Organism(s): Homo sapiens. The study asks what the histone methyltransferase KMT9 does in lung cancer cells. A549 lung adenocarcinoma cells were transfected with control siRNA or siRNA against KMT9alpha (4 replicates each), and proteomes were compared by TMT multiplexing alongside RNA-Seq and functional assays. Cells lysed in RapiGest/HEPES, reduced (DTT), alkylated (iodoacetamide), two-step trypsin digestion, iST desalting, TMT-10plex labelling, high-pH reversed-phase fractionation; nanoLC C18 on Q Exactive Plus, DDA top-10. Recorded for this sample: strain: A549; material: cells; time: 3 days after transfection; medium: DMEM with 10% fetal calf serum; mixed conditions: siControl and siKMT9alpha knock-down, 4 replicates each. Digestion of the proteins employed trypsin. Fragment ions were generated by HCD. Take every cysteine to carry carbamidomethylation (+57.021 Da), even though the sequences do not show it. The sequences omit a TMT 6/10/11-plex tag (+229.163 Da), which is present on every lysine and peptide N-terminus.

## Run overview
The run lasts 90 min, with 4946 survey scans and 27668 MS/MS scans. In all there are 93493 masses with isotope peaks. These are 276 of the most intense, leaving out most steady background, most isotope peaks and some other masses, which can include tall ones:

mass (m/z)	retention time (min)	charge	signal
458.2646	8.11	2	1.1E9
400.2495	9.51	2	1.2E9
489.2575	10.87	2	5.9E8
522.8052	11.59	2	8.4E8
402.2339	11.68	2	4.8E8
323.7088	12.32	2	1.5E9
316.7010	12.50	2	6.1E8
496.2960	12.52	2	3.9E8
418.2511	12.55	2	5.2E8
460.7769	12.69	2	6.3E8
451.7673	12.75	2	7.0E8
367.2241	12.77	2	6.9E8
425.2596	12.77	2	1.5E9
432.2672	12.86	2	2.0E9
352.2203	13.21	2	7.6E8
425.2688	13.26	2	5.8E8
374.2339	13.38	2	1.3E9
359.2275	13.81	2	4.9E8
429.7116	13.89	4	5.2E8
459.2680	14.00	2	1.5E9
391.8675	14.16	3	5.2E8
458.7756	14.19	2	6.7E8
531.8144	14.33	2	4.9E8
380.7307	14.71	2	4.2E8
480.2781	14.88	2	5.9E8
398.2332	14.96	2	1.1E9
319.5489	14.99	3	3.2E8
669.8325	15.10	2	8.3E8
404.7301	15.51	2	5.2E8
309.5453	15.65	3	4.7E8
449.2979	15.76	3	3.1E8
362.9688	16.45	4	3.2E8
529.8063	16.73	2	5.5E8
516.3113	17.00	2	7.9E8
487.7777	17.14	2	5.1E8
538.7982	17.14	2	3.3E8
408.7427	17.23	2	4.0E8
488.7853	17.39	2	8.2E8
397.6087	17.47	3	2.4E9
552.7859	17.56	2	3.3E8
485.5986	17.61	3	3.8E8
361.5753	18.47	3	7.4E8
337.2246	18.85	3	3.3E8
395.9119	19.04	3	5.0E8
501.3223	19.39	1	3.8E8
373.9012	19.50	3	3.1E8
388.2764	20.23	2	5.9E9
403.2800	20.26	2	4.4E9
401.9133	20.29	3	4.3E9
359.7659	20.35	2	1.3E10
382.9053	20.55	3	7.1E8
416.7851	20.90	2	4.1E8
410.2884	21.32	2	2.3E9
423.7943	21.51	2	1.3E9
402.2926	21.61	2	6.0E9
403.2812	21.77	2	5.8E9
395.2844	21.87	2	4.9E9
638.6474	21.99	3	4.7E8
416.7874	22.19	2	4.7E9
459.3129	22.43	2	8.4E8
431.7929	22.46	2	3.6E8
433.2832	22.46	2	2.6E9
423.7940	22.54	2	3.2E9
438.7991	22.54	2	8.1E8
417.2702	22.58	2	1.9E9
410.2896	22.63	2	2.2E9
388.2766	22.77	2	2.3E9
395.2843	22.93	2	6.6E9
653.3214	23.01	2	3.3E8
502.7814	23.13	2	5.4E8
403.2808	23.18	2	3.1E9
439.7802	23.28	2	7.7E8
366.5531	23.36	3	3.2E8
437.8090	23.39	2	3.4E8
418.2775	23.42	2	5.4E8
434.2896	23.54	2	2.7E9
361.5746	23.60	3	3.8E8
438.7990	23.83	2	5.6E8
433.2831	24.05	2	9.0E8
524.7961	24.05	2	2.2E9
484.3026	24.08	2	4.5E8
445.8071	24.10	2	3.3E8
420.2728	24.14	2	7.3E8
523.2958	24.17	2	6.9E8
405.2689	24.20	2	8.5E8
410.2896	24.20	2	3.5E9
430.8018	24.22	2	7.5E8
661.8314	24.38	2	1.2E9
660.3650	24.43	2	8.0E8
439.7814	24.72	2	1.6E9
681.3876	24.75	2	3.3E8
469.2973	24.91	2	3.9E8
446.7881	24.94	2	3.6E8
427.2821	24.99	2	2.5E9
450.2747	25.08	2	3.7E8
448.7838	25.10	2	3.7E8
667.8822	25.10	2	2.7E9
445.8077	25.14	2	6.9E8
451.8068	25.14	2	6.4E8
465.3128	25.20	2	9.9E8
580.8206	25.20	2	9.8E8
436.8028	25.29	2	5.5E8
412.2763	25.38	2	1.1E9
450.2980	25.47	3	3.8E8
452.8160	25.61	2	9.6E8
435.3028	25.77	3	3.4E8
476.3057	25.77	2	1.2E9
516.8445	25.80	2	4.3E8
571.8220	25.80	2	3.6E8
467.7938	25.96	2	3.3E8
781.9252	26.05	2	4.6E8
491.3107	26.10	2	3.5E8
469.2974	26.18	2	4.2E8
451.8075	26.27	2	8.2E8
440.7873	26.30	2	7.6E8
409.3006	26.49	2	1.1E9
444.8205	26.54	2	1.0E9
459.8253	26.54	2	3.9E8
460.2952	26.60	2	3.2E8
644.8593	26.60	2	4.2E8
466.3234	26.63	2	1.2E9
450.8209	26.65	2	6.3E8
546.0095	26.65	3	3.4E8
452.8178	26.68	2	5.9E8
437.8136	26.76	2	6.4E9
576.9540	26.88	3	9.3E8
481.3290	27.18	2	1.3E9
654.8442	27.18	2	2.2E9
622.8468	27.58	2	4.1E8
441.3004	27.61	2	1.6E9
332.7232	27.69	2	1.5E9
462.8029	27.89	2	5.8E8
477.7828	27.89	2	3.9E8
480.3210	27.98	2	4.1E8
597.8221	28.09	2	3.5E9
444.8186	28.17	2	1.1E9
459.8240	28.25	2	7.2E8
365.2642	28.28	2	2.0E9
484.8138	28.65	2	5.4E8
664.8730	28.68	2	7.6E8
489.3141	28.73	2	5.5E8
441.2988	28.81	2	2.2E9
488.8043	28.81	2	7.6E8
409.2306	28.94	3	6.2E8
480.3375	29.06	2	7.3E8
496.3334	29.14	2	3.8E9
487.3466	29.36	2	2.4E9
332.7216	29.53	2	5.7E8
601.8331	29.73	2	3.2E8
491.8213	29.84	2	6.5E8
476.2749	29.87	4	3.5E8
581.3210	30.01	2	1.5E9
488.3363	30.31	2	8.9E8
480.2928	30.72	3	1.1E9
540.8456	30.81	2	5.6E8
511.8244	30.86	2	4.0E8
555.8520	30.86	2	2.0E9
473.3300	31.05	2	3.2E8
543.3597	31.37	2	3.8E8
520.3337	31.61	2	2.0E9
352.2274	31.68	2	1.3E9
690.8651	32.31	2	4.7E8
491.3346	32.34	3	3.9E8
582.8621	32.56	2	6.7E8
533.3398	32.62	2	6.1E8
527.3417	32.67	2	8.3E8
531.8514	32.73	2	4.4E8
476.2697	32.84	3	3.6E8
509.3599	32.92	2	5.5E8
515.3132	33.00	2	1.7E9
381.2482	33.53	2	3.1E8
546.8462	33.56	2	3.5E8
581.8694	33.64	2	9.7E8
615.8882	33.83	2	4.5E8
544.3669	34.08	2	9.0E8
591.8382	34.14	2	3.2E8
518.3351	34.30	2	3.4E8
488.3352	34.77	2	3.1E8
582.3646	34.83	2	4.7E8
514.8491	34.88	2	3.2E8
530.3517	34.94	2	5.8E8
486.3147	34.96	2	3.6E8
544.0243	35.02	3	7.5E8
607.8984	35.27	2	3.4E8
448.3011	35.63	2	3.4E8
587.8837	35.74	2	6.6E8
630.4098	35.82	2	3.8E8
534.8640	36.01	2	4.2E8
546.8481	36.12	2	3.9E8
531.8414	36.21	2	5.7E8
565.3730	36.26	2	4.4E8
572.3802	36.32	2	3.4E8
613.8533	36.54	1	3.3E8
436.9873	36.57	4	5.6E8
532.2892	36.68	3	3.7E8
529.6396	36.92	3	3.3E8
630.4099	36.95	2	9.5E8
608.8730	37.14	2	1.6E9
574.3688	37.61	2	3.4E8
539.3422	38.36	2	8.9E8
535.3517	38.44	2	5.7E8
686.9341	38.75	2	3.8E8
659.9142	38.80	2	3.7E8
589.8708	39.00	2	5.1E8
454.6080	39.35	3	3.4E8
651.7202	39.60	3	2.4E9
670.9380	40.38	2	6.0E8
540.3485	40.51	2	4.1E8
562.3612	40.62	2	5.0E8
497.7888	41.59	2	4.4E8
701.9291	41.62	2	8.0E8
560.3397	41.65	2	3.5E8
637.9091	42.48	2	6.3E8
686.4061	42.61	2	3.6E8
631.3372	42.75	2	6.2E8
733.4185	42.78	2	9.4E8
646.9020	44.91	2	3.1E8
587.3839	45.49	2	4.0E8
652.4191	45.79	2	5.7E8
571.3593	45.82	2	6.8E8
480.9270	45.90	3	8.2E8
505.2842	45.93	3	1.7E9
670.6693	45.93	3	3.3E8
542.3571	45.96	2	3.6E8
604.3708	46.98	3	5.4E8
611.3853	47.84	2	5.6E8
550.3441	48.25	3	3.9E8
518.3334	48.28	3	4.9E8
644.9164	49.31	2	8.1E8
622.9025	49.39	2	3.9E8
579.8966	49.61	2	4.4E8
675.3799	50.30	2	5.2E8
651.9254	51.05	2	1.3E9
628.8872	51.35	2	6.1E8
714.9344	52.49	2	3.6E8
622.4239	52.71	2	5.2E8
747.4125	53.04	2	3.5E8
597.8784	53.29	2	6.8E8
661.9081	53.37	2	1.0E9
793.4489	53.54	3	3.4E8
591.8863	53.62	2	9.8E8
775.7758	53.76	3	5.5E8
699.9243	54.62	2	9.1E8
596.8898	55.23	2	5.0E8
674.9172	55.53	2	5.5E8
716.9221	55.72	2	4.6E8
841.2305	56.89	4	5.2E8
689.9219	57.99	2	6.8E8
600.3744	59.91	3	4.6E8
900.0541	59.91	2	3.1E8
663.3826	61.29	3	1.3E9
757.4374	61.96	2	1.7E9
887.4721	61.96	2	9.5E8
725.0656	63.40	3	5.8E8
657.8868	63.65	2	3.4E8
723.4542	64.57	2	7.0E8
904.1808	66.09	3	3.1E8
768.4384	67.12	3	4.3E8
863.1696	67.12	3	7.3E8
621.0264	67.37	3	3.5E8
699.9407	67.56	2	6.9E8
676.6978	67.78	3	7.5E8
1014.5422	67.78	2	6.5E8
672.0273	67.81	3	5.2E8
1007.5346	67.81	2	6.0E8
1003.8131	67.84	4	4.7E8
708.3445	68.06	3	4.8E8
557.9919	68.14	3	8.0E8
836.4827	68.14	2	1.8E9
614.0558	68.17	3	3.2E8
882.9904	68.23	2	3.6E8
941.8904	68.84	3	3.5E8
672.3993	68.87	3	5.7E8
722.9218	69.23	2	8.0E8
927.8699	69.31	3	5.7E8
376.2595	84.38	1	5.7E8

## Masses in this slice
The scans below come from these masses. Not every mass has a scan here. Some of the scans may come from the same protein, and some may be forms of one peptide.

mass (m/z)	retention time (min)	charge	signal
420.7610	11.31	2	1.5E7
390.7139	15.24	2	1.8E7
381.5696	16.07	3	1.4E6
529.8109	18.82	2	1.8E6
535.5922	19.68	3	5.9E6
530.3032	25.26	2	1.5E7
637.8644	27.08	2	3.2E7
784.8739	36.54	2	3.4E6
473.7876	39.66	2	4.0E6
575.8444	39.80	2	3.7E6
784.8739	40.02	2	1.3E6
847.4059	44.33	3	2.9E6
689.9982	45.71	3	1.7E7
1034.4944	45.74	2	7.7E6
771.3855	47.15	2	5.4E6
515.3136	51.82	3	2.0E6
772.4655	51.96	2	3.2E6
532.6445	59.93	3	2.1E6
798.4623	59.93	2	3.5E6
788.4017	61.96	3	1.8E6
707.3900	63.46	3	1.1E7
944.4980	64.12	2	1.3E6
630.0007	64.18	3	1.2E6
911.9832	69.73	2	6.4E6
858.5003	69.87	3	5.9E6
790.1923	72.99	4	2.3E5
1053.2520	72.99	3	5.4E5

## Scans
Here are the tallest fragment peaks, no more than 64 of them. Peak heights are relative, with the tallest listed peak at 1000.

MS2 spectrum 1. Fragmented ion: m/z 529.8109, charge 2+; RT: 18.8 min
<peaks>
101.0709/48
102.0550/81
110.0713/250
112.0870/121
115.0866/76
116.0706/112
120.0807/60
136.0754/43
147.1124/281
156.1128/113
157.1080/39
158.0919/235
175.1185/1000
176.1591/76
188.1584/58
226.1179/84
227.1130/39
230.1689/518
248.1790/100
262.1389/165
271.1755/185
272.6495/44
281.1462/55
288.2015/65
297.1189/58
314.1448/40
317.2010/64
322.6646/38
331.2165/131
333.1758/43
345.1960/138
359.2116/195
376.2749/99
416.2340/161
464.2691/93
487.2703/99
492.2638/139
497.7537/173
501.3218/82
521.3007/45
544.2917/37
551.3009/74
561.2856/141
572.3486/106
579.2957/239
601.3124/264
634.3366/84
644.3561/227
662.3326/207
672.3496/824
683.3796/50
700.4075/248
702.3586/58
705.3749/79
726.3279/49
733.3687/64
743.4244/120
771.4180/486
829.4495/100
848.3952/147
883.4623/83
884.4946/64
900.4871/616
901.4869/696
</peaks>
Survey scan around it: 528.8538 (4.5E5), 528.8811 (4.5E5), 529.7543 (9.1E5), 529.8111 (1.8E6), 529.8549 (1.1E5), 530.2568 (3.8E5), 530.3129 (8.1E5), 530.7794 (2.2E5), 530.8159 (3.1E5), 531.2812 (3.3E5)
Proposed peptides:
- EQGGAVLR: 0.99
Source protein: Peregrin (BRPF1, P55201)
Marked peaks:
175.1185 y1
672.3496 b5
230.1689 cleaved tag
771.4180 b6
601.3124 b4
700.4075 y7
158.0919 y1-NH3
644.3561 a5
359.2116 b1
271.1755 y2-NH3
331.2165 a1
112.0870 immonium R-NH3
743.4244 a6
572.3486 y6
487.2703 b2
102.0550 immonium E
288.2015 y2
884.4946 b7
683.3796 y7-NH3
101.0709 immonium Q
521.3007 p-NH3²⁺
314.1448 internal QGGA
157.1080 y1-H2O
544.2917 b3

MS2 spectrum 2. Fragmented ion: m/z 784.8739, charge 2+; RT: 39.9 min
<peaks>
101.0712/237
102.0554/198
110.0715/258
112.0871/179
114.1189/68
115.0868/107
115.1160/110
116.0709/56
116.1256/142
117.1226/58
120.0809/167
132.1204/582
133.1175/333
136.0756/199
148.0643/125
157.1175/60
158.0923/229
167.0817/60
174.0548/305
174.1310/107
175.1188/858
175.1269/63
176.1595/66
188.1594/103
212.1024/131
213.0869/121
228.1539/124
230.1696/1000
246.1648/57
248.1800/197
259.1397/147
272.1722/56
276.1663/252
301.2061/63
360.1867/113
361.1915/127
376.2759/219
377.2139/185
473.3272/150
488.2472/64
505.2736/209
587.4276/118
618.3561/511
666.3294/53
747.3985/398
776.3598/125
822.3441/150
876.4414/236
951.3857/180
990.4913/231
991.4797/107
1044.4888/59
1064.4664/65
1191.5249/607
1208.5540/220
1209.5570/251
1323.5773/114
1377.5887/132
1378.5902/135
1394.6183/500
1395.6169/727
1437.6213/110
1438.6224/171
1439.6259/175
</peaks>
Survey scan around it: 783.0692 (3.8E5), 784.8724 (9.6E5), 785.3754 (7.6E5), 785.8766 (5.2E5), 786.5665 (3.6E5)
Proposed peptides:
- M(ox)QLEEQSSESR: 0.90
Source protein: Transcription factor E2F8 (E2F8, A0AVK6)
Marked peaks:
230.1696 cleaved tag
175.1188 y1
1395.6169 b10 13C
618.3561 b3
1394.6183 b10
747.3985 b4
101.0712 immonium Q
876.4414 b5
158.0923 y1-NH3
505.2736 b2
102.0554 immonium E
951.3857 y8
112.0871 immonium R-NH3
822.3441 y7
1378.5902 b10-NH3 13C
1377.5887 b10-NH3
776.3598 p-NH3²⁺
1064.4664 y9
488.2472 b2-NH3

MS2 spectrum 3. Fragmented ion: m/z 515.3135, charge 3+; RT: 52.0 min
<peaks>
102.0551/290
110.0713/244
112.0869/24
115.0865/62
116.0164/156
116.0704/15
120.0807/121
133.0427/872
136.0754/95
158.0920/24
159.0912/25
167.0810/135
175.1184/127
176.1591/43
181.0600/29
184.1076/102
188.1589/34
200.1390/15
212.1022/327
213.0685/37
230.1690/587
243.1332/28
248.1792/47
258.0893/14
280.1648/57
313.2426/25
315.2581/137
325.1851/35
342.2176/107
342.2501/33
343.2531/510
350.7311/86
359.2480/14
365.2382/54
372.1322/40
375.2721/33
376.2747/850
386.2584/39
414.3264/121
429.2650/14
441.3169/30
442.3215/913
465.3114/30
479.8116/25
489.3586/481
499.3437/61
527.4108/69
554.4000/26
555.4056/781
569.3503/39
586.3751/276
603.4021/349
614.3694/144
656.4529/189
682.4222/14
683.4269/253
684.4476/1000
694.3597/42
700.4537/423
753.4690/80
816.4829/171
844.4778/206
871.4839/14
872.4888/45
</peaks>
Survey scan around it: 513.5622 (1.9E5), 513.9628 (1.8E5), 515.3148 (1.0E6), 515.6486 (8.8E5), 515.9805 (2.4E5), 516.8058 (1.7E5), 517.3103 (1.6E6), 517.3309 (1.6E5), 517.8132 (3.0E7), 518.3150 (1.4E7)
Proposed peptides:
- LVLECPNLK: 0.99
Source protein: Oligosaccharyltransferase complex subunit OSTC (OSTC, Q9NRP0)
Marked peaks:
684.4476 b4
442.3215 b2
133.0427 immonium C(cam)
376.2747 y1
555.4056 b3
230.1690 cleaved tag
343.2531 b1
489.3586 y2
700.4537 y4
603.4021 y3
212.1022 internal PN
102.0551 immonium E
586.3751 y3-NH3
683.4269 y4-NH3
844.4778 b5
656.4529 a4
816.4829 a5
315.2581 a1
414.3264 a2
342.2176 y4-NH3²⁺
184.1076 internal PN-CO
350.7311 y4²⁺
527.4108 a3
372.1322 internal CPN
325.1851 internal PNL
243.1332 internal LE
359.2480 y1-NH3
258.0893 internal CP

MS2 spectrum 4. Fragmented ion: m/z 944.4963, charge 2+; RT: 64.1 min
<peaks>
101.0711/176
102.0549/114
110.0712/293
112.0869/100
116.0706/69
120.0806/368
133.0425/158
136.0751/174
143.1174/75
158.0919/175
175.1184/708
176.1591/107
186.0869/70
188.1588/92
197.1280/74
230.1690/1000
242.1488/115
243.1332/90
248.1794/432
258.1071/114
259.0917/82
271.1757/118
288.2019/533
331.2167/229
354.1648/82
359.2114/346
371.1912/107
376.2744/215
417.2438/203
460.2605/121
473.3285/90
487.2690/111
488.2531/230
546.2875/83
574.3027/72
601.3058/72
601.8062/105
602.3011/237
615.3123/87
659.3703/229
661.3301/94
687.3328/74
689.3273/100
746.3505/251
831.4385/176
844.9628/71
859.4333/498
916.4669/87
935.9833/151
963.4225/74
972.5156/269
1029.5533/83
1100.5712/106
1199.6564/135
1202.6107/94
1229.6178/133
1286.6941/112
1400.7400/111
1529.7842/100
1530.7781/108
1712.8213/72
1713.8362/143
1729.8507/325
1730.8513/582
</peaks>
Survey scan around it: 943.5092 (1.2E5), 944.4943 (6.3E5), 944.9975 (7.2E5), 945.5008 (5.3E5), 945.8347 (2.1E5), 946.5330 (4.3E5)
Proposed peptides:
- EENSGLLQELEELR: 0.99
Source protein: CAP-Gly domain-containing linker protein 1 (CLIP1, P30622)
Marked peaks:
230.1690 cleaved tag
175.1184 y1
288.2019 y2
859.4333 b6
359.2114 b1
972.5156 b7
746.3505 b5
602.3011 b3
488.2531 b2
331.2167 a1
659.3703 y5
417.2438 y3
101.0711 immonium Q
831.4385 a6
158.0919 y1-NH3
935.9833 p-NH3²⁺
1199.6564 y10
1229.6178 b9
460.2605 a2
271.1757 y2-NH3
242.1488 internal LQ
102.0549 immonium E
258.1071 internal QE
1286.6941 y11
1400.7400 y12
1530.7781 y13 13C
371.1912 internal LQE
1100.5712 b8
112.0869 immonium R-NH3
689.3273 b4
1529.7842 y13
661.3301 a4
243.1332 internal EL
916.4669 y7
546.2875 y4
1029.5533 y8
259.0917 internal EE
574.3027 a3

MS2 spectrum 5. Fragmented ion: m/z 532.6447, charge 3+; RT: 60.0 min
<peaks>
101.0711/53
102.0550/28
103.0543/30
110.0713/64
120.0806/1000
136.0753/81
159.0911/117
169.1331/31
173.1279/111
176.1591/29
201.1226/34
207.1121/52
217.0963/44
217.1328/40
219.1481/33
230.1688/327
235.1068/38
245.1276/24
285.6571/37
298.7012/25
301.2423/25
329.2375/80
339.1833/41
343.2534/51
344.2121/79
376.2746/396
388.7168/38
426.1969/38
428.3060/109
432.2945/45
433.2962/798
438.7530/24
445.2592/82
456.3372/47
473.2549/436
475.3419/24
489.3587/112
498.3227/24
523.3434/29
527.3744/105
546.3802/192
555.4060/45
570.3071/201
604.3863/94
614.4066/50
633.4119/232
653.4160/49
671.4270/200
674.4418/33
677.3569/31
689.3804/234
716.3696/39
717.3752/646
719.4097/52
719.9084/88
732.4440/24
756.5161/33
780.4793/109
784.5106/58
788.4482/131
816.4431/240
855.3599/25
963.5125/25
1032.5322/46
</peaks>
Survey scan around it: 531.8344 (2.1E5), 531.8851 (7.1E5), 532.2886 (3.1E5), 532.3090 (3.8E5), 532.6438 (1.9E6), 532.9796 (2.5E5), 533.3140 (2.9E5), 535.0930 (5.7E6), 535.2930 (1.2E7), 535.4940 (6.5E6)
Proposed peptides:
- NEPFVFSLGK: 0.99
Source protein: Peptidyl-prolyl cis-trans isomerase FKBP5 (FKBP5, Q13451)
Marked peaks:
120.0806 immonium F
433.2962 y2
717.3752 b4
473.2549 b2
376.2746 y1
230.1688 cleaved tag
816.4431 b5
689.3804 a4
633.4119 y4
570.3071 b3
546.3802 y3
788.4482 a5
173.1279 internal SL-CO
780.4793 y5
445.2592 a2
344.2121 b1
207.1121 internal FS-CO
1032.5322 b7-H2O
217.0963 internal FS-H2O
217.1328 internal PF-CO
235.1068 internal FS
201.1226 internal SL
102.0550 immonium E
963.5125 b6
245.1276 internal PF

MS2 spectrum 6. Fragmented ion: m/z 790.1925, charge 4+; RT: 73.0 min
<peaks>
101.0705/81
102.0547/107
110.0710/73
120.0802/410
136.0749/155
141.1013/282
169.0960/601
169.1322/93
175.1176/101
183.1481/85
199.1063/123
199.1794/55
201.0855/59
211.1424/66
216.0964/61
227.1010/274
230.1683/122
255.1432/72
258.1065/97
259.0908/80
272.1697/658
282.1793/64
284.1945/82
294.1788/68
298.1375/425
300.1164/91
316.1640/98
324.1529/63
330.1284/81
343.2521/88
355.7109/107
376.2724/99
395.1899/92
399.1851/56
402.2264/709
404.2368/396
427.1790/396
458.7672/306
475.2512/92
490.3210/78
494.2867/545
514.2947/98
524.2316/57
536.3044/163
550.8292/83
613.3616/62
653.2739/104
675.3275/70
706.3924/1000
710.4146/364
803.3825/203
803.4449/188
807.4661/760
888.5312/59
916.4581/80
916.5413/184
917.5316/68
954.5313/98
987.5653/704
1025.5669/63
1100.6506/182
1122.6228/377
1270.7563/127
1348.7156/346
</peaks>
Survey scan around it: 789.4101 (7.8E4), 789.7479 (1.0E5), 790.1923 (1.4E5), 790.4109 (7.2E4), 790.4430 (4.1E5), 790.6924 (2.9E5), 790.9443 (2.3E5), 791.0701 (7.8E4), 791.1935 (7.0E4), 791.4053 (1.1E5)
Proposed peptides:
- LFTDPLALLGLPAEEPEPAFPPVLEPR: 0.99
Source protein: Signal-induced proliferation-associated protein 1 (SIPA1, Q96FS4)
Marked peaks:
706.3924 b4
807.4661 y7
987.5653 b7
272.1697 y2
169.0960 internal PA
298.1375 internal PAE
120.0802 immonium F
404.2368 y7²⁺
427.1790 internal PAEE
1122.6228 y10
710.4146 y6
1348.7156 y12
141.1013 internal PA-CO
227.1010 internal EP
803.4449 b5
1100.6506 b8
536.3044 internal PPVLE
1270.7563 b10
199.1063 internal EP-CO
230.1683 cleaved tag
102.0547 immonium E
355.7109 y6²⁺
653.2739 internal PAEEPE
175.1176 y1
954.5313 y8
316.1640 internal PAF
514.2947 y4
395.1899 internal PEPA
343.2521 b1
183.1481 internal PL-CO
284.1945 internal LLG
330.1284 internal AEE
259.0908 internal EE
490.3210 b2
255.1432 y2-NH3
294.1788 internal PPV
211.1424 internal PL
282.1793 internal PLA
324.1529 internal PEP
1025.5669 y9
613.3616 y5
201.0855 internal AE
524.2316 internal PAEEP

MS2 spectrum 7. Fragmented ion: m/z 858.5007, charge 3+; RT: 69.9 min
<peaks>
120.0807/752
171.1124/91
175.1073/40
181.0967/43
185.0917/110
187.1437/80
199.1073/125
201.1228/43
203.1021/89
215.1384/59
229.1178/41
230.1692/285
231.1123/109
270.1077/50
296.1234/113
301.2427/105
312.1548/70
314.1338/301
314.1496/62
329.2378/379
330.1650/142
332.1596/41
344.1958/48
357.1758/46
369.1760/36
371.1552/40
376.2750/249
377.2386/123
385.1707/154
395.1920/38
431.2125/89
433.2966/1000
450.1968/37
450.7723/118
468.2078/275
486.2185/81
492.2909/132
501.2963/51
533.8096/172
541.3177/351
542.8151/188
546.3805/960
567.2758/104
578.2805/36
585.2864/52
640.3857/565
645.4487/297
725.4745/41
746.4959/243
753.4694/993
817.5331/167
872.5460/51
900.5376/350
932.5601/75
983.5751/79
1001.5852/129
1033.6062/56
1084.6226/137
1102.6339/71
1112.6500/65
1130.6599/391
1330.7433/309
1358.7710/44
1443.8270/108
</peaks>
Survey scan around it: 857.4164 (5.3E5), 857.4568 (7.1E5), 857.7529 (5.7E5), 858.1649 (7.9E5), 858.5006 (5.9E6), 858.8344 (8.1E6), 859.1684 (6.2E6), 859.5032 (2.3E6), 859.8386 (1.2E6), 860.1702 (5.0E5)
Proposed peptides:
- VPDVLFTTIDLPTDATVIGK: 0.99
Source protein: C2 domain-containing protein 5 (C2CD5, Q86YS7)
Marked peaks:
433.2966 y2
753.4694 b5
546.3805 y3
120.0807 immonium F
640.3857 b4
1130.6599 y9
329.2378 b1
541.3177 b3
900.5376 b6
1330.7433 b10
314.1338 internal PTD
645.4487 y4
230.1692 cleaved tag
376.2750 y1
746.4959 y5
817.5331 y6
385.1707 internal PTDA
330.1650 internal TID
1084.6226 b8-H2O
1001.5852 b7
199.1073 internal PT
296.1234 internal PTD-H2O
185.0917 internal TT-H2O
1443.8270 b11
301.2427 a1
171.1124 internal IG
203.1021 internal TT
431.2125 internal TTID
486.2185 internal PTDAT
187.1437 internal TI-CO
983.5751 b7-H2O
932.5601 y7
1102.6339 b8
312.1548 internal PDV
1112.6500 y9-H2O
215.1384 internal TI
1033.6062 y8
585.2864 internal PTDATV
872.5460 a6
1358.7710 y11
181.0967 internal PT-H2O
201.1228 internal TV
229.1178 internal ID
725.4745 a5
175.1073 internal TT-CO

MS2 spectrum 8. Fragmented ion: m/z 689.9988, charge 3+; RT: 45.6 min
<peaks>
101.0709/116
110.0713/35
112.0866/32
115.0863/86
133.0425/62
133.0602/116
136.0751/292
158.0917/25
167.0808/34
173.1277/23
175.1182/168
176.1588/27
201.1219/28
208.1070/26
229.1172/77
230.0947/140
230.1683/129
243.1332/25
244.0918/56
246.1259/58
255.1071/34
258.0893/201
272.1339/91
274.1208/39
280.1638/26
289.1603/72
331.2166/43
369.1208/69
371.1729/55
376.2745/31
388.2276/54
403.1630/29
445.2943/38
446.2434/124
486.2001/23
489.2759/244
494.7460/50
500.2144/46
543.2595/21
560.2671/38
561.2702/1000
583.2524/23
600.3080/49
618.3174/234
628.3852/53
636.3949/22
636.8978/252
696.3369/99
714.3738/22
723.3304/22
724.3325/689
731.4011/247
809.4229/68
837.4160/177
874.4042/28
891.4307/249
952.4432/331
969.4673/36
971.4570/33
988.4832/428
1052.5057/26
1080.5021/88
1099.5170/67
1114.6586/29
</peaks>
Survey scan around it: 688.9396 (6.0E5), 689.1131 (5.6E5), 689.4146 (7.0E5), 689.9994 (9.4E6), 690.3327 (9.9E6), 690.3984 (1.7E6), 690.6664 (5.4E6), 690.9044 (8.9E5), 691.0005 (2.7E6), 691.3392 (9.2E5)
Proposed peptides:
- TDDYLDQPCLETVNR: 0.99
Source protein: Rab GDP dissociation inhibitor alpha (GDI1, P31150)
Marked peaks:
561.2702 b3
724.3325 b4
988.4832 y8
952.4432 b6
136.0751 immonium Y
891.4307 y7
731.4011 y6
489.2759 y4
618.3174 y5
258.0893 internal PC
837.4160 b5
175.1182 y1
230.0947 internal PC-CO
230.1683 cleaved tag
446.2434 b2
101.0709 immonium Q
696.3369 a4
272.1339 y2-NH3
1080.5021 b7
229.1172 internal LD
289.1603 y2
809.4229 a5
1099.5170 y9-NH3
133.0425 immonium C(cam)
246.1259 internal CL-CO
244.0918 internal DQ
371.1729 internal PCL
388.2276 y3
494.7460 y8²⁺
600.3080 y5-H2O
500.2144 internal PCLE
331.2166 b1
274.1208 internal CL
971.4570 y8-NH3
112.0866 immonium R-NH3
403.1630 internal CLE
874.4042 y7-NH3
201.1219 internal TV
1052.5057 a7
158.0917 y1-NH3
243.1332 internal LE
173.1277 internal TV-CO
714.3738 y6-NH3
543.2595 b3-H2O

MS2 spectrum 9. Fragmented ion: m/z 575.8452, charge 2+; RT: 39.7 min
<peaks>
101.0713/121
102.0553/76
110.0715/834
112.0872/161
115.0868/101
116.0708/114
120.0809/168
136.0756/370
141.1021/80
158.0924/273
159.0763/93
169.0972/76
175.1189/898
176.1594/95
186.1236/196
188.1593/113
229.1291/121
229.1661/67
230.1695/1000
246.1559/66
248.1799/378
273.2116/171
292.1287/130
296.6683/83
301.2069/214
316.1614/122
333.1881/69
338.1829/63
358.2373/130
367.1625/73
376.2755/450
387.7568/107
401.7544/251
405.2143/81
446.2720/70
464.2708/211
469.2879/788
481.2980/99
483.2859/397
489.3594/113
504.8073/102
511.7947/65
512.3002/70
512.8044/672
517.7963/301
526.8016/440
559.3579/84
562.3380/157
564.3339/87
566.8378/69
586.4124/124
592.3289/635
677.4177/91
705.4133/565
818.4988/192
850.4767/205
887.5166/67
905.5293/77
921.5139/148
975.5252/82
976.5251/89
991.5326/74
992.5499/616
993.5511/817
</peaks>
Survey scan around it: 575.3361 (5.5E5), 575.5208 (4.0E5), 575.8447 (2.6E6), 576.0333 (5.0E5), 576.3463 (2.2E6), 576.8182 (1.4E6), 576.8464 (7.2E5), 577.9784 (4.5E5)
Proposed peptides:
- AYQLLSAR: 0.99
Source protein: Solute carrier family 52, riboflavin transporter, member 2 (SLC52A2, Q9HAB3)
Marked peaks:
230.1695 cleaved tag
175.1189 y1
592.3289 b3
705.4133 b4
136.0756 immonium Y
158.0924 y1-NH3
301.2069 b1
464.2708 b2
850.4767 y7
818.4988 b5
273.2116 a1
112.0872 immonium R-NH3
316.1614 y3-NH3
229.1291 y2-NH3
101.0713 immonium Q
677.4177 a4
564.3339 a3
559.3579 y5
405.2143 internal YQL
905.5293 b6
446.2720 y4
333.1881 y3
566.8378 p-H2O²⁺
887.5166 b6-H2O
246.1559 y2

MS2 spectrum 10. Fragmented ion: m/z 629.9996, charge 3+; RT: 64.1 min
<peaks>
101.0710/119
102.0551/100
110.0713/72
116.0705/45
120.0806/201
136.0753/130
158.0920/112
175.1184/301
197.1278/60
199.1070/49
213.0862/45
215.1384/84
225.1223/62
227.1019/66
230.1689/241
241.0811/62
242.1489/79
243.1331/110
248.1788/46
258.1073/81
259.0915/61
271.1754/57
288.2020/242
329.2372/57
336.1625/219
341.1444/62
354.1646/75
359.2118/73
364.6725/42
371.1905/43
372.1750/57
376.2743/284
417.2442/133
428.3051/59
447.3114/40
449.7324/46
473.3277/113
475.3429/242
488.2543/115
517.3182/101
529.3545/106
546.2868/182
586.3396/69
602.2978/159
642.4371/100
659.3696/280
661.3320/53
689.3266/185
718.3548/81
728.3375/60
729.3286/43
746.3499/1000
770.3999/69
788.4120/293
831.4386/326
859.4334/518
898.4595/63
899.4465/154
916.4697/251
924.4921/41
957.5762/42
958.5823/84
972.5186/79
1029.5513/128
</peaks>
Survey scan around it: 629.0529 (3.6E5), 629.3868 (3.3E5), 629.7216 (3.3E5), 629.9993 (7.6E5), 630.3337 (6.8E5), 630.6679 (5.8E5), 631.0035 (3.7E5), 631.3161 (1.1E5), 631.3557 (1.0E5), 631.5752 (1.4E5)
Same neutral mass as scan 4, in a different charge state and at about the same time. Recurring here: that scan's b7, y1, y2, y3, y4, y5, y7 and y8.
Proposed peptides:
- EENSGLLQELEELR: 0.99
Source protein: CAP-Gly domain-containing linker protein 1 (CLIP1, P30622)
Marked peaks:
746.3499 b5
859.4334 b6
831.4386 a6
175.1184 y1
788.4120 y6
659.3696 y5
916.4697 y7
288.2020 y2
230.1689 cleaved tag
689.3266 b4
546.2868 y4
602.2978 b3
899.4465 y7-NH3
417.2442 y3
1029.5513 y8
101.0710 immonium Q
488.2543 b2
158.0920 y1-NH3
243.1331 internal EL
102.0551 immonium E
215.1384 internal EL-CO
718.3548 a5
258.1073 internal QE
242.1489 internal LQ
972.5186 b7
354.1646 internal ELE-H2O
359.2118 b1
770.3999 y6-H2O
898.4595 y7-H2O
225.1223 internal EL-H2O
241.0811 internal EE-H2O
259.0915 internal EE
728.3375 b5-H2O
271.1754 y2-NH3
372.1750 internal ELE
661.3320 a4
449.7324 y7-H2O²⁺
729.3286 b5-NH3
371.1905 internal LQE

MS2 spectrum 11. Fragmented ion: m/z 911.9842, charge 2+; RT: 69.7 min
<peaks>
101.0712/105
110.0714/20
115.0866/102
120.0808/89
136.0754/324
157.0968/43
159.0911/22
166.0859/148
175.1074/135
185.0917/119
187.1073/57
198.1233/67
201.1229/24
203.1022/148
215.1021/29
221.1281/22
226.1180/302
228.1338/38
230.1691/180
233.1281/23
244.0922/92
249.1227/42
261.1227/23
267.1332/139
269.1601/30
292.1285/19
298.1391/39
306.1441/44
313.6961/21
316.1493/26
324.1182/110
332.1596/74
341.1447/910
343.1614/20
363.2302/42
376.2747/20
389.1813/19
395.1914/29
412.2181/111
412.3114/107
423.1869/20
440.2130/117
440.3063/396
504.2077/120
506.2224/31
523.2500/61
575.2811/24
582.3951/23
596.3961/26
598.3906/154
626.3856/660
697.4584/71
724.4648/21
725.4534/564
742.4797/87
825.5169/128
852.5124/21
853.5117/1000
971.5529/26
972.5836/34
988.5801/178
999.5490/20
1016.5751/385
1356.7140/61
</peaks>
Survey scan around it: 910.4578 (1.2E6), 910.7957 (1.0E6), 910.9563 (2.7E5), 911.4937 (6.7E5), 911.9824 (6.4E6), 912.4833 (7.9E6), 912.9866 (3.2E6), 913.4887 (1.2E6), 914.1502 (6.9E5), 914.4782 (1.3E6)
Proposed peptides: unassigned

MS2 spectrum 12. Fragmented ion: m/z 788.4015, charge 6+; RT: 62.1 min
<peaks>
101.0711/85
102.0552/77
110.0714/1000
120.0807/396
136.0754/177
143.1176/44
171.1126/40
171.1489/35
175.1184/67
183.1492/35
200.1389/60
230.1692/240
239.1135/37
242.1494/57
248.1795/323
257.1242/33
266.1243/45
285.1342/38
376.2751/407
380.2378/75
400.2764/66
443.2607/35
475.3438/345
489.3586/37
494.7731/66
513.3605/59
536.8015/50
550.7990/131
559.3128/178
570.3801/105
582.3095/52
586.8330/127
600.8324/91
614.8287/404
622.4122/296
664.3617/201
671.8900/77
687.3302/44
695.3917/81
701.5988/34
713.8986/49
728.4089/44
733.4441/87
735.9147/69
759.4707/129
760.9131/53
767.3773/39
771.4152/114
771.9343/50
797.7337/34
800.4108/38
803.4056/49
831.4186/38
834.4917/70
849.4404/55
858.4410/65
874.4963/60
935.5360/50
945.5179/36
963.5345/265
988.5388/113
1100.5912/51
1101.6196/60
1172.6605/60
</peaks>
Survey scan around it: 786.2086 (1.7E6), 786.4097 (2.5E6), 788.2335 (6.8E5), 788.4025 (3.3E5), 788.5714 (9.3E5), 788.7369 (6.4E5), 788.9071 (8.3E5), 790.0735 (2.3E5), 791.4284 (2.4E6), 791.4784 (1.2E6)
Proposed peptides: unidentified

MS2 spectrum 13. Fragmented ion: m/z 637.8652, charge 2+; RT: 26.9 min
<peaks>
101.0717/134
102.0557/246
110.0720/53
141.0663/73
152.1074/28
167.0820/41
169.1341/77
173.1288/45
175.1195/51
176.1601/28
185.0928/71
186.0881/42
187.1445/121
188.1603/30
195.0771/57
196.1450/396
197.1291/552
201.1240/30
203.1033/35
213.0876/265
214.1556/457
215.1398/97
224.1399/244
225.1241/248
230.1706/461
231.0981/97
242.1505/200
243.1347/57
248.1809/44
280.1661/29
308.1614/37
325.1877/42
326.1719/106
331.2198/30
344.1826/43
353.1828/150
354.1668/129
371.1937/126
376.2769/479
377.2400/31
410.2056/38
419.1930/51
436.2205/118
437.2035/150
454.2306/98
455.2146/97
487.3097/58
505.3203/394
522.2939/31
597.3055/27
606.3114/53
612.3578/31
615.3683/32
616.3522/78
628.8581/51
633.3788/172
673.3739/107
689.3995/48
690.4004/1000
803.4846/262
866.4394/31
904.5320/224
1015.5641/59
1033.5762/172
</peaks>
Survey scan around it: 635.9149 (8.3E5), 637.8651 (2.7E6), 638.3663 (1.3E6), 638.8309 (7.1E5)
Proposed peptides: no reliable match

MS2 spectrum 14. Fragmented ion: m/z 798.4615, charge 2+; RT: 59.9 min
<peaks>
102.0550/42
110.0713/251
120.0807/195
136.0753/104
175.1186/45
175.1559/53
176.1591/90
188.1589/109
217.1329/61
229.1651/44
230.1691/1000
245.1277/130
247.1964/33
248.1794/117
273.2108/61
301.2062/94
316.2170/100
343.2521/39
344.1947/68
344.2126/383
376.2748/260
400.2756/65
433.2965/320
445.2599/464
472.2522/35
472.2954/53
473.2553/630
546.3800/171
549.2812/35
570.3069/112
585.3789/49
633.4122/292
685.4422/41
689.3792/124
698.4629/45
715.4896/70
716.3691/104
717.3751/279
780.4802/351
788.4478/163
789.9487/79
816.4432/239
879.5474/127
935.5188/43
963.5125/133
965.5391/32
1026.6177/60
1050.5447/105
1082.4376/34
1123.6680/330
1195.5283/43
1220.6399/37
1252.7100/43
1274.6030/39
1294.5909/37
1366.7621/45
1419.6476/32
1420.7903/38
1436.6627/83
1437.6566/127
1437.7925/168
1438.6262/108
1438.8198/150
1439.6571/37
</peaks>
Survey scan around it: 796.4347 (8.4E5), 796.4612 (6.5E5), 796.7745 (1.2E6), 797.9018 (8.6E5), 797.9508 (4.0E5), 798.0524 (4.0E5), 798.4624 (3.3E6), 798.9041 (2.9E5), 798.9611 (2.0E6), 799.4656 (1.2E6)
The same neutral mass as scan 5, at another charge and at about the same time. Shared peaks include that scan's b4, b5, b6, y1, y2, y3, y4 and y5.
Proposed peptides:
- NEPFVFSLGK: 0.99
Source protein: Peptidyl-prolyl cis-trans isomerase FKBP5 (FKBP5, Q13451)
Marked peaks:
230.1691 cleaved tag
473.2553 b2
445.2599 a2
344.2126 b1
780.4802 y5
1123.6680 y8
433.2965 y2
633.4122 y4
717.3751 b4
376.2748 y1
816.4432 b5
120.0807 immonium F
546.3800 y3
788.4478 a5
963.5125 b6
245.1277 internal PF
879.5474 y6
689.3792 a4
570.3069 b3
1050.5447 b7
316.2170 a1
789.9487 p-NH3²⁺
344.1947 internal PFV
217.1329 internal PF-CO
1026.6177 y7
1252.7100 y9
935.5188 a6
102.0550 immonium E
1220.6399 b9

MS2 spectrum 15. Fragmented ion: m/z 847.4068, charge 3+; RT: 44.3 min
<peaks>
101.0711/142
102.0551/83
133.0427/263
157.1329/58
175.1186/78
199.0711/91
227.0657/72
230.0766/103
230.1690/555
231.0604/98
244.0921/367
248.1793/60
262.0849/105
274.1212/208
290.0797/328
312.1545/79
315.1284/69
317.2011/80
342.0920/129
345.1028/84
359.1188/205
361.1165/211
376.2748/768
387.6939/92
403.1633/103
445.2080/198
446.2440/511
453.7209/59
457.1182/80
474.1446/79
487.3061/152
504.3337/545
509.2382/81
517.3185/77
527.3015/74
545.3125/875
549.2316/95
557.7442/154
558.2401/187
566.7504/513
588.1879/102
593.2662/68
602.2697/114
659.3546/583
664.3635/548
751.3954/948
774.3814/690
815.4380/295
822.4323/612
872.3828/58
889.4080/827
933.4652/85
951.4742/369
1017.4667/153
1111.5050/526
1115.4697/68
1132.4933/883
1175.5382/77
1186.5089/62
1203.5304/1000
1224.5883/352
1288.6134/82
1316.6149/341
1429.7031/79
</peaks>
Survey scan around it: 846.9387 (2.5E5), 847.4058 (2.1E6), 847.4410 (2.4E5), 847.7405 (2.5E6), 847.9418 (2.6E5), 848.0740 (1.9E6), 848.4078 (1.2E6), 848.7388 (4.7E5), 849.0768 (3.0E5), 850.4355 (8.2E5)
Proposed peptides:
- SEVNDDQDAILCEASCQK: 0.99
Source protein: Pygopus homolog 2 (PYGO2, Q9BRQ0)
Marked peaks:
1203.5304 b9
751.3954 y4
1132.4933 b8
545.3125 b3
889.4080 b6
376.2748 y1
774.3814 b5
822.4323 y5
659.3546 b4
230.1690 cleaved tag
664.3635 y3
504.3337 y2
1111.5050 y7
446.2440 b2
951.4742 y6
244.0921 internal DQ
1224.5883 y8
1316.6149 b10
290.0797 internal CE
133.0427 immonium C(cam)
361.1165 internal CEA
274.1212 internal LC
359.1188 internal DDQ
1017.4667 b7
487.3061 y2-NH3
101.0711 immonium Q
262.0849 internal CE-CO
230.0766 internal ND
403.1633 internal LCE
231.0604 internal DD
933.4652 y6-H2O
345.1028 internal NDD
102.0551 immonium E
1288.6134 a10
317.2011 b1
474.1446 internal DDQD
1429.7031 b11
517.3185 a3
1175.5382 a9
527.3015 b3-H2O
315.1284 internal QDA
1115.4697 b8-NH3
1186.5089 b9-NH3
872.3828 b6-NH3

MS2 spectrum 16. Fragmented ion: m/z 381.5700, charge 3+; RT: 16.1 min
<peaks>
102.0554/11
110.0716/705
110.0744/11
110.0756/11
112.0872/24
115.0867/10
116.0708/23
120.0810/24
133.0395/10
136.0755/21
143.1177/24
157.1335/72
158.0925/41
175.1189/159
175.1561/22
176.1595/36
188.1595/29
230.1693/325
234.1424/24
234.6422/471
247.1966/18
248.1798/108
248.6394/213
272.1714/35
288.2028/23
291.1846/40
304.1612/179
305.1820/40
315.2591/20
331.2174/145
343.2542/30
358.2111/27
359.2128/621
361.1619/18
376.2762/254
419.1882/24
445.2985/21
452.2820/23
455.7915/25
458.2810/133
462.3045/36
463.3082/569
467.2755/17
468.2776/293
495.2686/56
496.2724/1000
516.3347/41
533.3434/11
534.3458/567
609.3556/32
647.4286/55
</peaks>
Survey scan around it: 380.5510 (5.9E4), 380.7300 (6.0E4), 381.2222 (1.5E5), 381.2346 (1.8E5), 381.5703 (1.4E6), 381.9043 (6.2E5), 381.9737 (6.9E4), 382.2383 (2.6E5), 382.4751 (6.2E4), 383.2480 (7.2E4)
Proposed peptides:
- EHLLFVR: 0.65
- something unlisted: 0.35
Source protein: E3 ubiquitin-protein ligase HECW2 (HECW2, Q9P2P5), if the peptide is right
Marked peaks:
496.2724 b2
110.0716 immonium H
359.2128 b1
534.3458 y4
230.1693 cleaved tag
468.2776 a2
248.6394 b2²⁺
175.1189 y1
331.2174 a1
647.4286 y5
158.0925 y1-NH3
305.1820 b3²⁺
609.3556 b3
120.0810 immonium F
112.0872 immonium R-NH3
102.0554 immonium E

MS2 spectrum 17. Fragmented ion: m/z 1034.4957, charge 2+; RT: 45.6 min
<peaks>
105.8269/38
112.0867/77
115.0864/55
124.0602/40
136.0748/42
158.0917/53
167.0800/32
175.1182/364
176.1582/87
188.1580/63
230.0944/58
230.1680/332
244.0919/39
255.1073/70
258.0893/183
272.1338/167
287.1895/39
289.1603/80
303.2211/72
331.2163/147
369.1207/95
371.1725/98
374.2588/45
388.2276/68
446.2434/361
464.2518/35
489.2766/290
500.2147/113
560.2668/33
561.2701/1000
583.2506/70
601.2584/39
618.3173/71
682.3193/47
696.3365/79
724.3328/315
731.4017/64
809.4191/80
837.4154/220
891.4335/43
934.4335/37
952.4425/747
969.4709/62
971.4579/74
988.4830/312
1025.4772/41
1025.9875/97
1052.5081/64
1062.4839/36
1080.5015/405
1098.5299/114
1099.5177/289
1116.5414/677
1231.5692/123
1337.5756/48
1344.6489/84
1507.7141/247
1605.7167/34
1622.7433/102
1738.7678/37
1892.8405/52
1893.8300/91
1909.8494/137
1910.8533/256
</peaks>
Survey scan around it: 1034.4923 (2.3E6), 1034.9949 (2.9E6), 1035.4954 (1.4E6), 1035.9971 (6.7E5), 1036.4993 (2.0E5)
Same neutral mass as scan 8, in a different charge state and at about the same time. The peaks in common include that scan's y1, y2, y3, y4, y5, y6, y7 and y8.
Proposed peptides:
- TDDYLDQPCLETVNR: 0.99
Source protein: Rab GDP dissociation inhibitor alpha (GDI1, P31150)
Marked peaks:
561.2701 b3
952.4425 b6
1116.5414 y9
1080.5015 b7
175.1182 y1
446.2434 b2
230.1680 cleaved tag
724.3328 b4
988.4830 y8
489.2766 y4
1099.5177 y9-NH3
1507.7141 y12
837.4154 b5
258.0893 internal PC
272.1338 y2-NH3
331.2163 b1
1231.5692 y10
1098.5299 y9-H2O
500.2147 internal PCLE
1622.7433 y13
371.1725 internal PCL
1025.9875 p-NH3²⁺
1344.6489 y11
809.4191 a5
289.1603 y2
696.3365 a4
112.0867 immonium R-NH3
971.4579 y8-NH3
303.2211 a1
618.3173 y5
388.2276 y3
731.4017 y6
1052.5081 a7
230.0944 internal PC-CO
158.0917 y1-NH3
1337.5756 b9
891.4335 y7
136.0748 immonium Y
1025.4772 p-H2O²⁺
244.0919 internal DQ
601.2584 internal PCLET
934.4335 b6-H2O
1062.4839 b7-H2O
1605.7167 y13-NH3

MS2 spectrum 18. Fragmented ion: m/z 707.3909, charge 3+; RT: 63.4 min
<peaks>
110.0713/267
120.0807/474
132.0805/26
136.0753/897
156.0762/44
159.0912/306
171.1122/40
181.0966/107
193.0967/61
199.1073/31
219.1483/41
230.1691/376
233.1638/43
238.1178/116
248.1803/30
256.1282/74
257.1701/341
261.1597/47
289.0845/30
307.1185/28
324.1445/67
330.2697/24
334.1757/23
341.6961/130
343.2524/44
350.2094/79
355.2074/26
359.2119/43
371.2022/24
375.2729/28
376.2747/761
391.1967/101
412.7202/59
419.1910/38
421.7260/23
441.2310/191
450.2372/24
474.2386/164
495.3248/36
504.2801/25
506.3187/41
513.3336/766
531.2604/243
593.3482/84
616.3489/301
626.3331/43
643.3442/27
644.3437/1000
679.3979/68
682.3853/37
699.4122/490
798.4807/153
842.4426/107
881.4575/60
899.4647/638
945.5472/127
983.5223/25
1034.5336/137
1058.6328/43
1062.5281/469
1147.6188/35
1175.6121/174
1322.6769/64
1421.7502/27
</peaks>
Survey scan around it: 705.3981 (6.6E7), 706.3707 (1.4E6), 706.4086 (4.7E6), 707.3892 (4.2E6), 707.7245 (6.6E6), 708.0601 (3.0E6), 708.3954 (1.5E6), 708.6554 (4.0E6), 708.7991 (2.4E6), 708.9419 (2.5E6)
Proposed peptides:
- EDGLPTGYLFVWHK: 0.99
Source protein: Peptidyl-prolyl cis-trans isomerase FKBP10 (FKBP10, Q96AY3)
Marked peaks:
644.3437 b4
136.0753 immonium Y
513.3336 y2
376.2747 y1
899.4647 b7
699.4122 y3
120.0807 immonium F
1062.5281 b8
230.1691 cleaved tag
257.1701 y2²⁺
159.0912 immonium W
616.3489 a4
110.0713 immonium H
531.2604 b3
1175.6121 b9
474.2386 b2
798.4807 y4
1034.5336 a8
341.6961 y3-NH3²⁺
945.5472 y5
238.1178 internal PTG-H2O
181.0966 internal PT-H2O
842.4426 b6
350.2094 y3²⁺
256.1282 internal PTG
324.1445 internal WH
1322.6769 b10
881.4575 b7-H2O
261.1597 internal LF
233.1638 internal LF-CO
1058.6328 y6
359.2119 b1
626.3331 b4-H2O
171.1122 internal GL
419.1910 internal PTGY
682.3853 y3-NH3
495.3248 y2-H2O
1147.6188 a9
199.1073 internal PT
1421.7502 b11
334.1757 internal GYL

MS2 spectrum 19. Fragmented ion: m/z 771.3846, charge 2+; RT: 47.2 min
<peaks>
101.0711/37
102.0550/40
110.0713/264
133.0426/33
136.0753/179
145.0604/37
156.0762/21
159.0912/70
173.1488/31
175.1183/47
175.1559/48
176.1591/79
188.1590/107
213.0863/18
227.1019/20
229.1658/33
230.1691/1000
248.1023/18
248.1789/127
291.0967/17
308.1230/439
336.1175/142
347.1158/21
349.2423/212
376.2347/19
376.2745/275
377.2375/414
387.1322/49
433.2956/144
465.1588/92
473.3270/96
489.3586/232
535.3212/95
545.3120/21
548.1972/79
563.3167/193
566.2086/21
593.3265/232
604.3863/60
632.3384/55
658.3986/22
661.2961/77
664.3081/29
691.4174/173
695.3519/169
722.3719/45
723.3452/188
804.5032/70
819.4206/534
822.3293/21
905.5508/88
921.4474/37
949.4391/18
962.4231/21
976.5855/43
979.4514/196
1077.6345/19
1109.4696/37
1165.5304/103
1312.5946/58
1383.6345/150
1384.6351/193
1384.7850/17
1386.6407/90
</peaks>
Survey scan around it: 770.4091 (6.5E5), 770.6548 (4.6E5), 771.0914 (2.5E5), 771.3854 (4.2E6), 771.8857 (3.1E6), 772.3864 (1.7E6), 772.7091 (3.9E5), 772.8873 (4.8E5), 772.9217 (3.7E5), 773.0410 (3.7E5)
Proposed peptides:
- FWCPECGK: 0.99
Source protein: Zinc finger protein 579 (ZNF579, Q8NAF0)
Marked peaks:
230.1691 cleaved tag
819.4206 y5
377.2375 b1
376.2745 y1
593.3265 y3
349.2423 a1
979.4514 y6
563.3167 b2
723.3452 b3
695.3519 a3
433.2956 y2
1165.5304 y7
535.3212 a2
159.0912 immonium W
387.1322 internal CPE
722.3719 y4
102.0550 immonium E
921.4474 a5
1109.4696 b6
133.0426 immonium C(cam)
962.4231 y6-NH3
949.4391 b5

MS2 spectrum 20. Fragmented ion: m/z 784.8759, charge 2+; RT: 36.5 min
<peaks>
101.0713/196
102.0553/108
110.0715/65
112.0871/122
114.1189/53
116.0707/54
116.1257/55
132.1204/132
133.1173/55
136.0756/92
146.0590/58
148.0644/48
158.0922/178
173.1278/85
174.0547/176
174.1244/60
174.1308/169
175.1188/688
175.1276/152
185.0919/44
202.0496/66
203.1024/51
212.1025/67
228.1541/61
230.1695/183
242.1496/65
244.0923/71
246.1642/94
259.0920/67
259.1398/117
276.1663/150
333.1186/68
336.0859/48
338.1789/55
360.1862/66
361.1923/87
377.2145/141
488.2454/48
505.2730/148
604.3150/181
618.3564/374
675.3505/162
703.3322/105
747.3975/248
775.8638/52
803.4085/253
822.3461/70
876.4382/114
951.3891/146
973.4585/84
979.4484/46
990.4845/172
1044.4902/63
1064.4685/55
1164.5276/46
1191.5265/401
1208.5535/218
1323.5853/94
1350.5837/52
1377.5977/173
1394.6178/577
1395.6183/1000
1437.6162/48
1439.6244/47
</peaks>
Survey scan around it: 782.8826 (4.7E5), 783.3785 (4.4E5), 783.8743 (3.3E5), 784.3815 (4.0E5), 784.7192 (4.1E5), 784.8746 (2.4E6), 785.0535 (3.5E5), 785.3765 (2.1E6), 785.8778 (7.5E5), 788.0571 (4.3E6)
The same precursor as scan 2, but 3 min earlier. Shared peaks include scan 2's b3, b4, b5, b10, y1, y7, y8 and y9.
Proposed peptides:
- M(ox)QLEEQSSESR: 0.95
Source protein: Transcription factor E2F8 (E2F8, A0AVK6)
Marked peaks:
175.1188 y1
1394.6178 b10
618.3564 b3
747.3975 b4
101.0713 immonium Q
230.1695 cleaved tag
158.0922 y1-NH3
1377.5977 b10-NH3
505.2730 b2
951.3891 y8
112.0871 immonium R-NH3
876.4382 b5
102.0553 immonium E
822.3461 y7
1064.4685 y9
775.8638 p-H2O²⁺
488.2454 b2-NH3

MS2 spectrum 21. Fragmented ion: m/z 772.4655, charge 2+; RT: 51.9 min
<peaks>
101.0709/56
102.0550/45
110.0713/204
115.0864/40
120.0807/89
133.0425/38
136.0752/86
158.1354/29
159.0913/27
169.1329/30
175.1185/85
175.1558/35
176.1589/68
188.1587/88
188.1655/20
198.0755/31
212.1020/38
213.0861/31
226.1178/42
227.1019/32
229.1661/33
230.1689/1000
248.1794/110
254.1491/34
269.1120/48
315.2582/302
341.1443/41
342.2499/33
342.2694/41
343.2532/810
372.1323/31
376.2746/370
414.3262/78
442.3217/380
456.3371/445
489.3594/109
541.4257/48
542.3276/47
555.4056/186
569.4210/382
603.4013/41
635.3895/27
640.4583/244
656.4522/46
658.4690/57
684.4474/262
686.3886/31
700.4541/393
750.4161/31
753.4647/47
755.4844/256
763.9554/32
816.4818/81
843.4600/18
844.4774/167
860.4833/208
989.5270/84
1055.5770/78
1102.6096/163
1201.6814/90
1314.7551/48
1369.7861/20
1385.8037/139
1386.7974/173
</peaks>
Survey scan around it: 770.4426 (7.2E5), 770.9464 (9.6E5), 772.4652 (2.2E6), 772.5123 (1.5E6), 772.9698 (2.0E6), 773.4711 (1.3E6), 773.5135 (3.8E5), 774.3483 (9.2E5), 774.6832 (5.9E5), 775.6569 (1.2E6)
Same neutral mass as scan 3, in a different charge state and at about the same time. The peaks in common include that scan's b2, b3, b4, b5, y1, y2, y3 and y4.
Proposed peptides:
- LVLECPNLK: 0.99
Source protein: Oligosaccharyltransferase complex subunit OSTC (OSTC, Q9NRP0)
Marked peaks:
230.1689 cleaved tag
343.2532 b1
700.4541 y4
442.3217 b2
376.2746 y1
315.2582 a1
684.4474 b4
860.4833 y5
555.4056 b3
844.4774 b5
1102.6096 y7
489.3594 y2
1201.6814 y8
989.5270 y6
816.4818 a5
1055.5770 b7
414.3262 a2
656.4522 a4
102.0550 immonium E
603.4013 y3
212.1020 internal PN
133.0425 immonium C(cam)
763.9554 p-NH3²⁺
372.1323 internal CPN
843.4600 y5-NH3

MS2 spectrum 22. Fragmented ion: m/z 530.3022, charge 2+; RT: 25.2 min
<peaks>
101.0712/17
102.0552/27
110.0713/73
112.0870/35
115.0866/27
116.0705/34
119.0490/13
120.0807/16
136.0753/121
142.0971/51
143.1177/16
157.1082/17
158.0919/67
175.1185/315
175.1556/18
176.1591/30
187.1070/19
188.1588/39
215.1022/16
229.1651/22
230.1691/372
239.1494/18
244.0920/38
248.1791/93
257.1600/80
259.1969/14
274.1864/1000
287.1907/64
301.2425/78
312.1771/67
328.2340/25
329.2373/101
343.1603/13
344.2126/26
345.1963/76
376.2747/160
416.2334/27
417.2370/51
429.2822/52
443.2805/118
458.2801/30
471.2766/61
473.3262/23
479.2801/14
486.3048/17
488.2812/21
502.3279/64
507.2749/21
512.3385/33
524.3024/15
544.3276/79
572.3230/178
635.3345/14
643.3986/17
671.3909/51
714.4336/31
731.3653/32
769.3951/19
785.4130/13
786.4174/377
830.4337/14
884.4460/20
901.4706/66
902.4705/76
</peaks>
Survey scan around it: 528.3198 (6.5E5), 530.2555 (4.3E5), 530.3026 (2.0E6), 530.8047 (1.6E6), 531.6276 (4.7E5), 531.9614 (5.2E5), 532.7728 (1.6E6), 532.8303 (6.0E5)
Proposed peptides:
- VNEVDVR: 0.99
Source protein: Disks large homolog 1 (DLG1, Q12959) (or a close relative)
Marked peaks:
274.1864 y2
786.4174 b5
230.1691 cleaved tag
175.1185 y1
572.3230 b3
443.2805 b2
329.2373 b1
257.1600 y2-NH3
544.3276 a3
301.2425 a1
158.0919 y1-NH3
671.3909 b4
244.0920 internal NE
112.0870 immonium R-NH3
731.3653 y6
102.0552 immonium E
488.2812 y4
187.1070 internal VD-CO
769.3951 b5-NH3
643.3986 a4
157.1082 y1-H2O
215.1022 internal VD
343.1603 internal NEV

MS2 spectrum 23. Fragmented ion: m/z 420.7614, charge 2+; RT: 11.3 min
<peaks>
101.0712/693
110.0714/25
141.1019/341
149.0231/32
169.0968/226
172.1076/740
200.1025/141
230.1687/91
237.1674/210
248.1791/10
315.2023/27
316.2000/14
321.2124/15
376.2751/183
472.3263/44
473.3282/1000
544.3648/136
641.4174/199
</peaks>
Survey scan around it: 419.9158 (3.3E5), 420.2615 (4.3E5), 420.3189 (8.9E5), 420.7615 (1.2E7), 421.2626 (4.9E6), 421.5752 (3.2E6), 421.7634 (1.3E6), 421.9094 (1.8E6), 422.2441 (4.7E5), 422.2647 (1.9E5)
Proposed peptides: unidentified

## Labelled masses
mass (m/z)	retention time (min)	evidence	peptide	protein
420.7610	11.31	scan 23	unknown	-
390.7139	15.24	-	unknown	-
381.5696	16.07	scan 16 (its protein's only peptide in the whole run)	EHLLFVR (uncertain)	HECW2, if the peptide is right (rests on one peptide)
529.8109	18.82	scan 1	EQGGAVLR	BRPF1
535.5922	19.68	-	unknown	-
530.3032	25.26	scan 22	VNEVDVR	DLG1 (or a close relative)
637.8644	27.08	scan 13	unknown	-
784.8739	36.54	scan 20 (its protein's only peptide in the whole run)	M(ox)QLEEQSSESR	E2F8 (rests on one peptide)
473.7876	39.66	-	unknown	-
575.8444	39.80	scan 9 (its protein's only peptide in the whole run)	AYQLLSAR	SLC52A2 (rests on one peptide)
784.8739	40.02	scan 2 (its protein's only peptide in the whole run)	M(ox)QLEEQSSESR	E2F8 (rests on one peptide)
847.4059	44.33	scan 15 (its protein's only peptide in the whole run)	SEVNDDQDAILCEASCQK	PYGO2 (rests on one peptide)
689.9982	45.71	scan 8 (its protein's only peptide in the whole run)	TDDYLDQPCLETVNR	GDI1 (rests on one peptide)
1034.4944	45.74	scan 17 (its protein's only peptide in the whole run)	TDDYLDQPCLETVNR	GDI1 (rests on one peptide)
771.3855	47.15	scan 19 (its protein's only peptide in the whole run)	FWCPECGK	ZNF579 (rests on one peptide)
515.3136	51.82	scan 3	LVLECPNLK	OSTC
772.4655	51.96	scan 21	LVLECPNLK	OSTC
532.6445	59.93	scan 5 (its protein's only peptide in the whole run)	NEPFVFSLGK	FKBP5 (rests on one peptide)
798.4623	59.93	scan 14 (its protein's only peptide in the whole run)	NEPFVFSLGK	FKBP5 (rests on one peptide)
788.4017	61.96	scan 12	unknown	-
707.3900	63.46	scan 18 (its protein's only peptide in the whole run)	EDGLPTGYLFVWHK	FKBP10 (rests on one peptide)
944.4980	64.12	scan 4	EENSGLLQELEELR	CLIP1
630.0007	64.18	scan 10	EENSGLLQELEELR	CLIP1
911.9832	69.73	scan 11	unknown	-
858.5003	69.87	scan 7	VPDVLFTTIDLPTDATVIGK	C2CD5
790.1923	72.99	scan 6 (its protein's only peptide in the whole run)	LFTDPLALLGLPAEEPEPAFPPVLEPR	SIPA1 (rests on one peptide)
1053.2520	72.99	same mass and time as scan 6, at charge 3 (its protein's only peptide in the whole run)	LFTDPLALLGLPAEEPEPAFPPVLEPR	SIPA1 (rests on one peptide)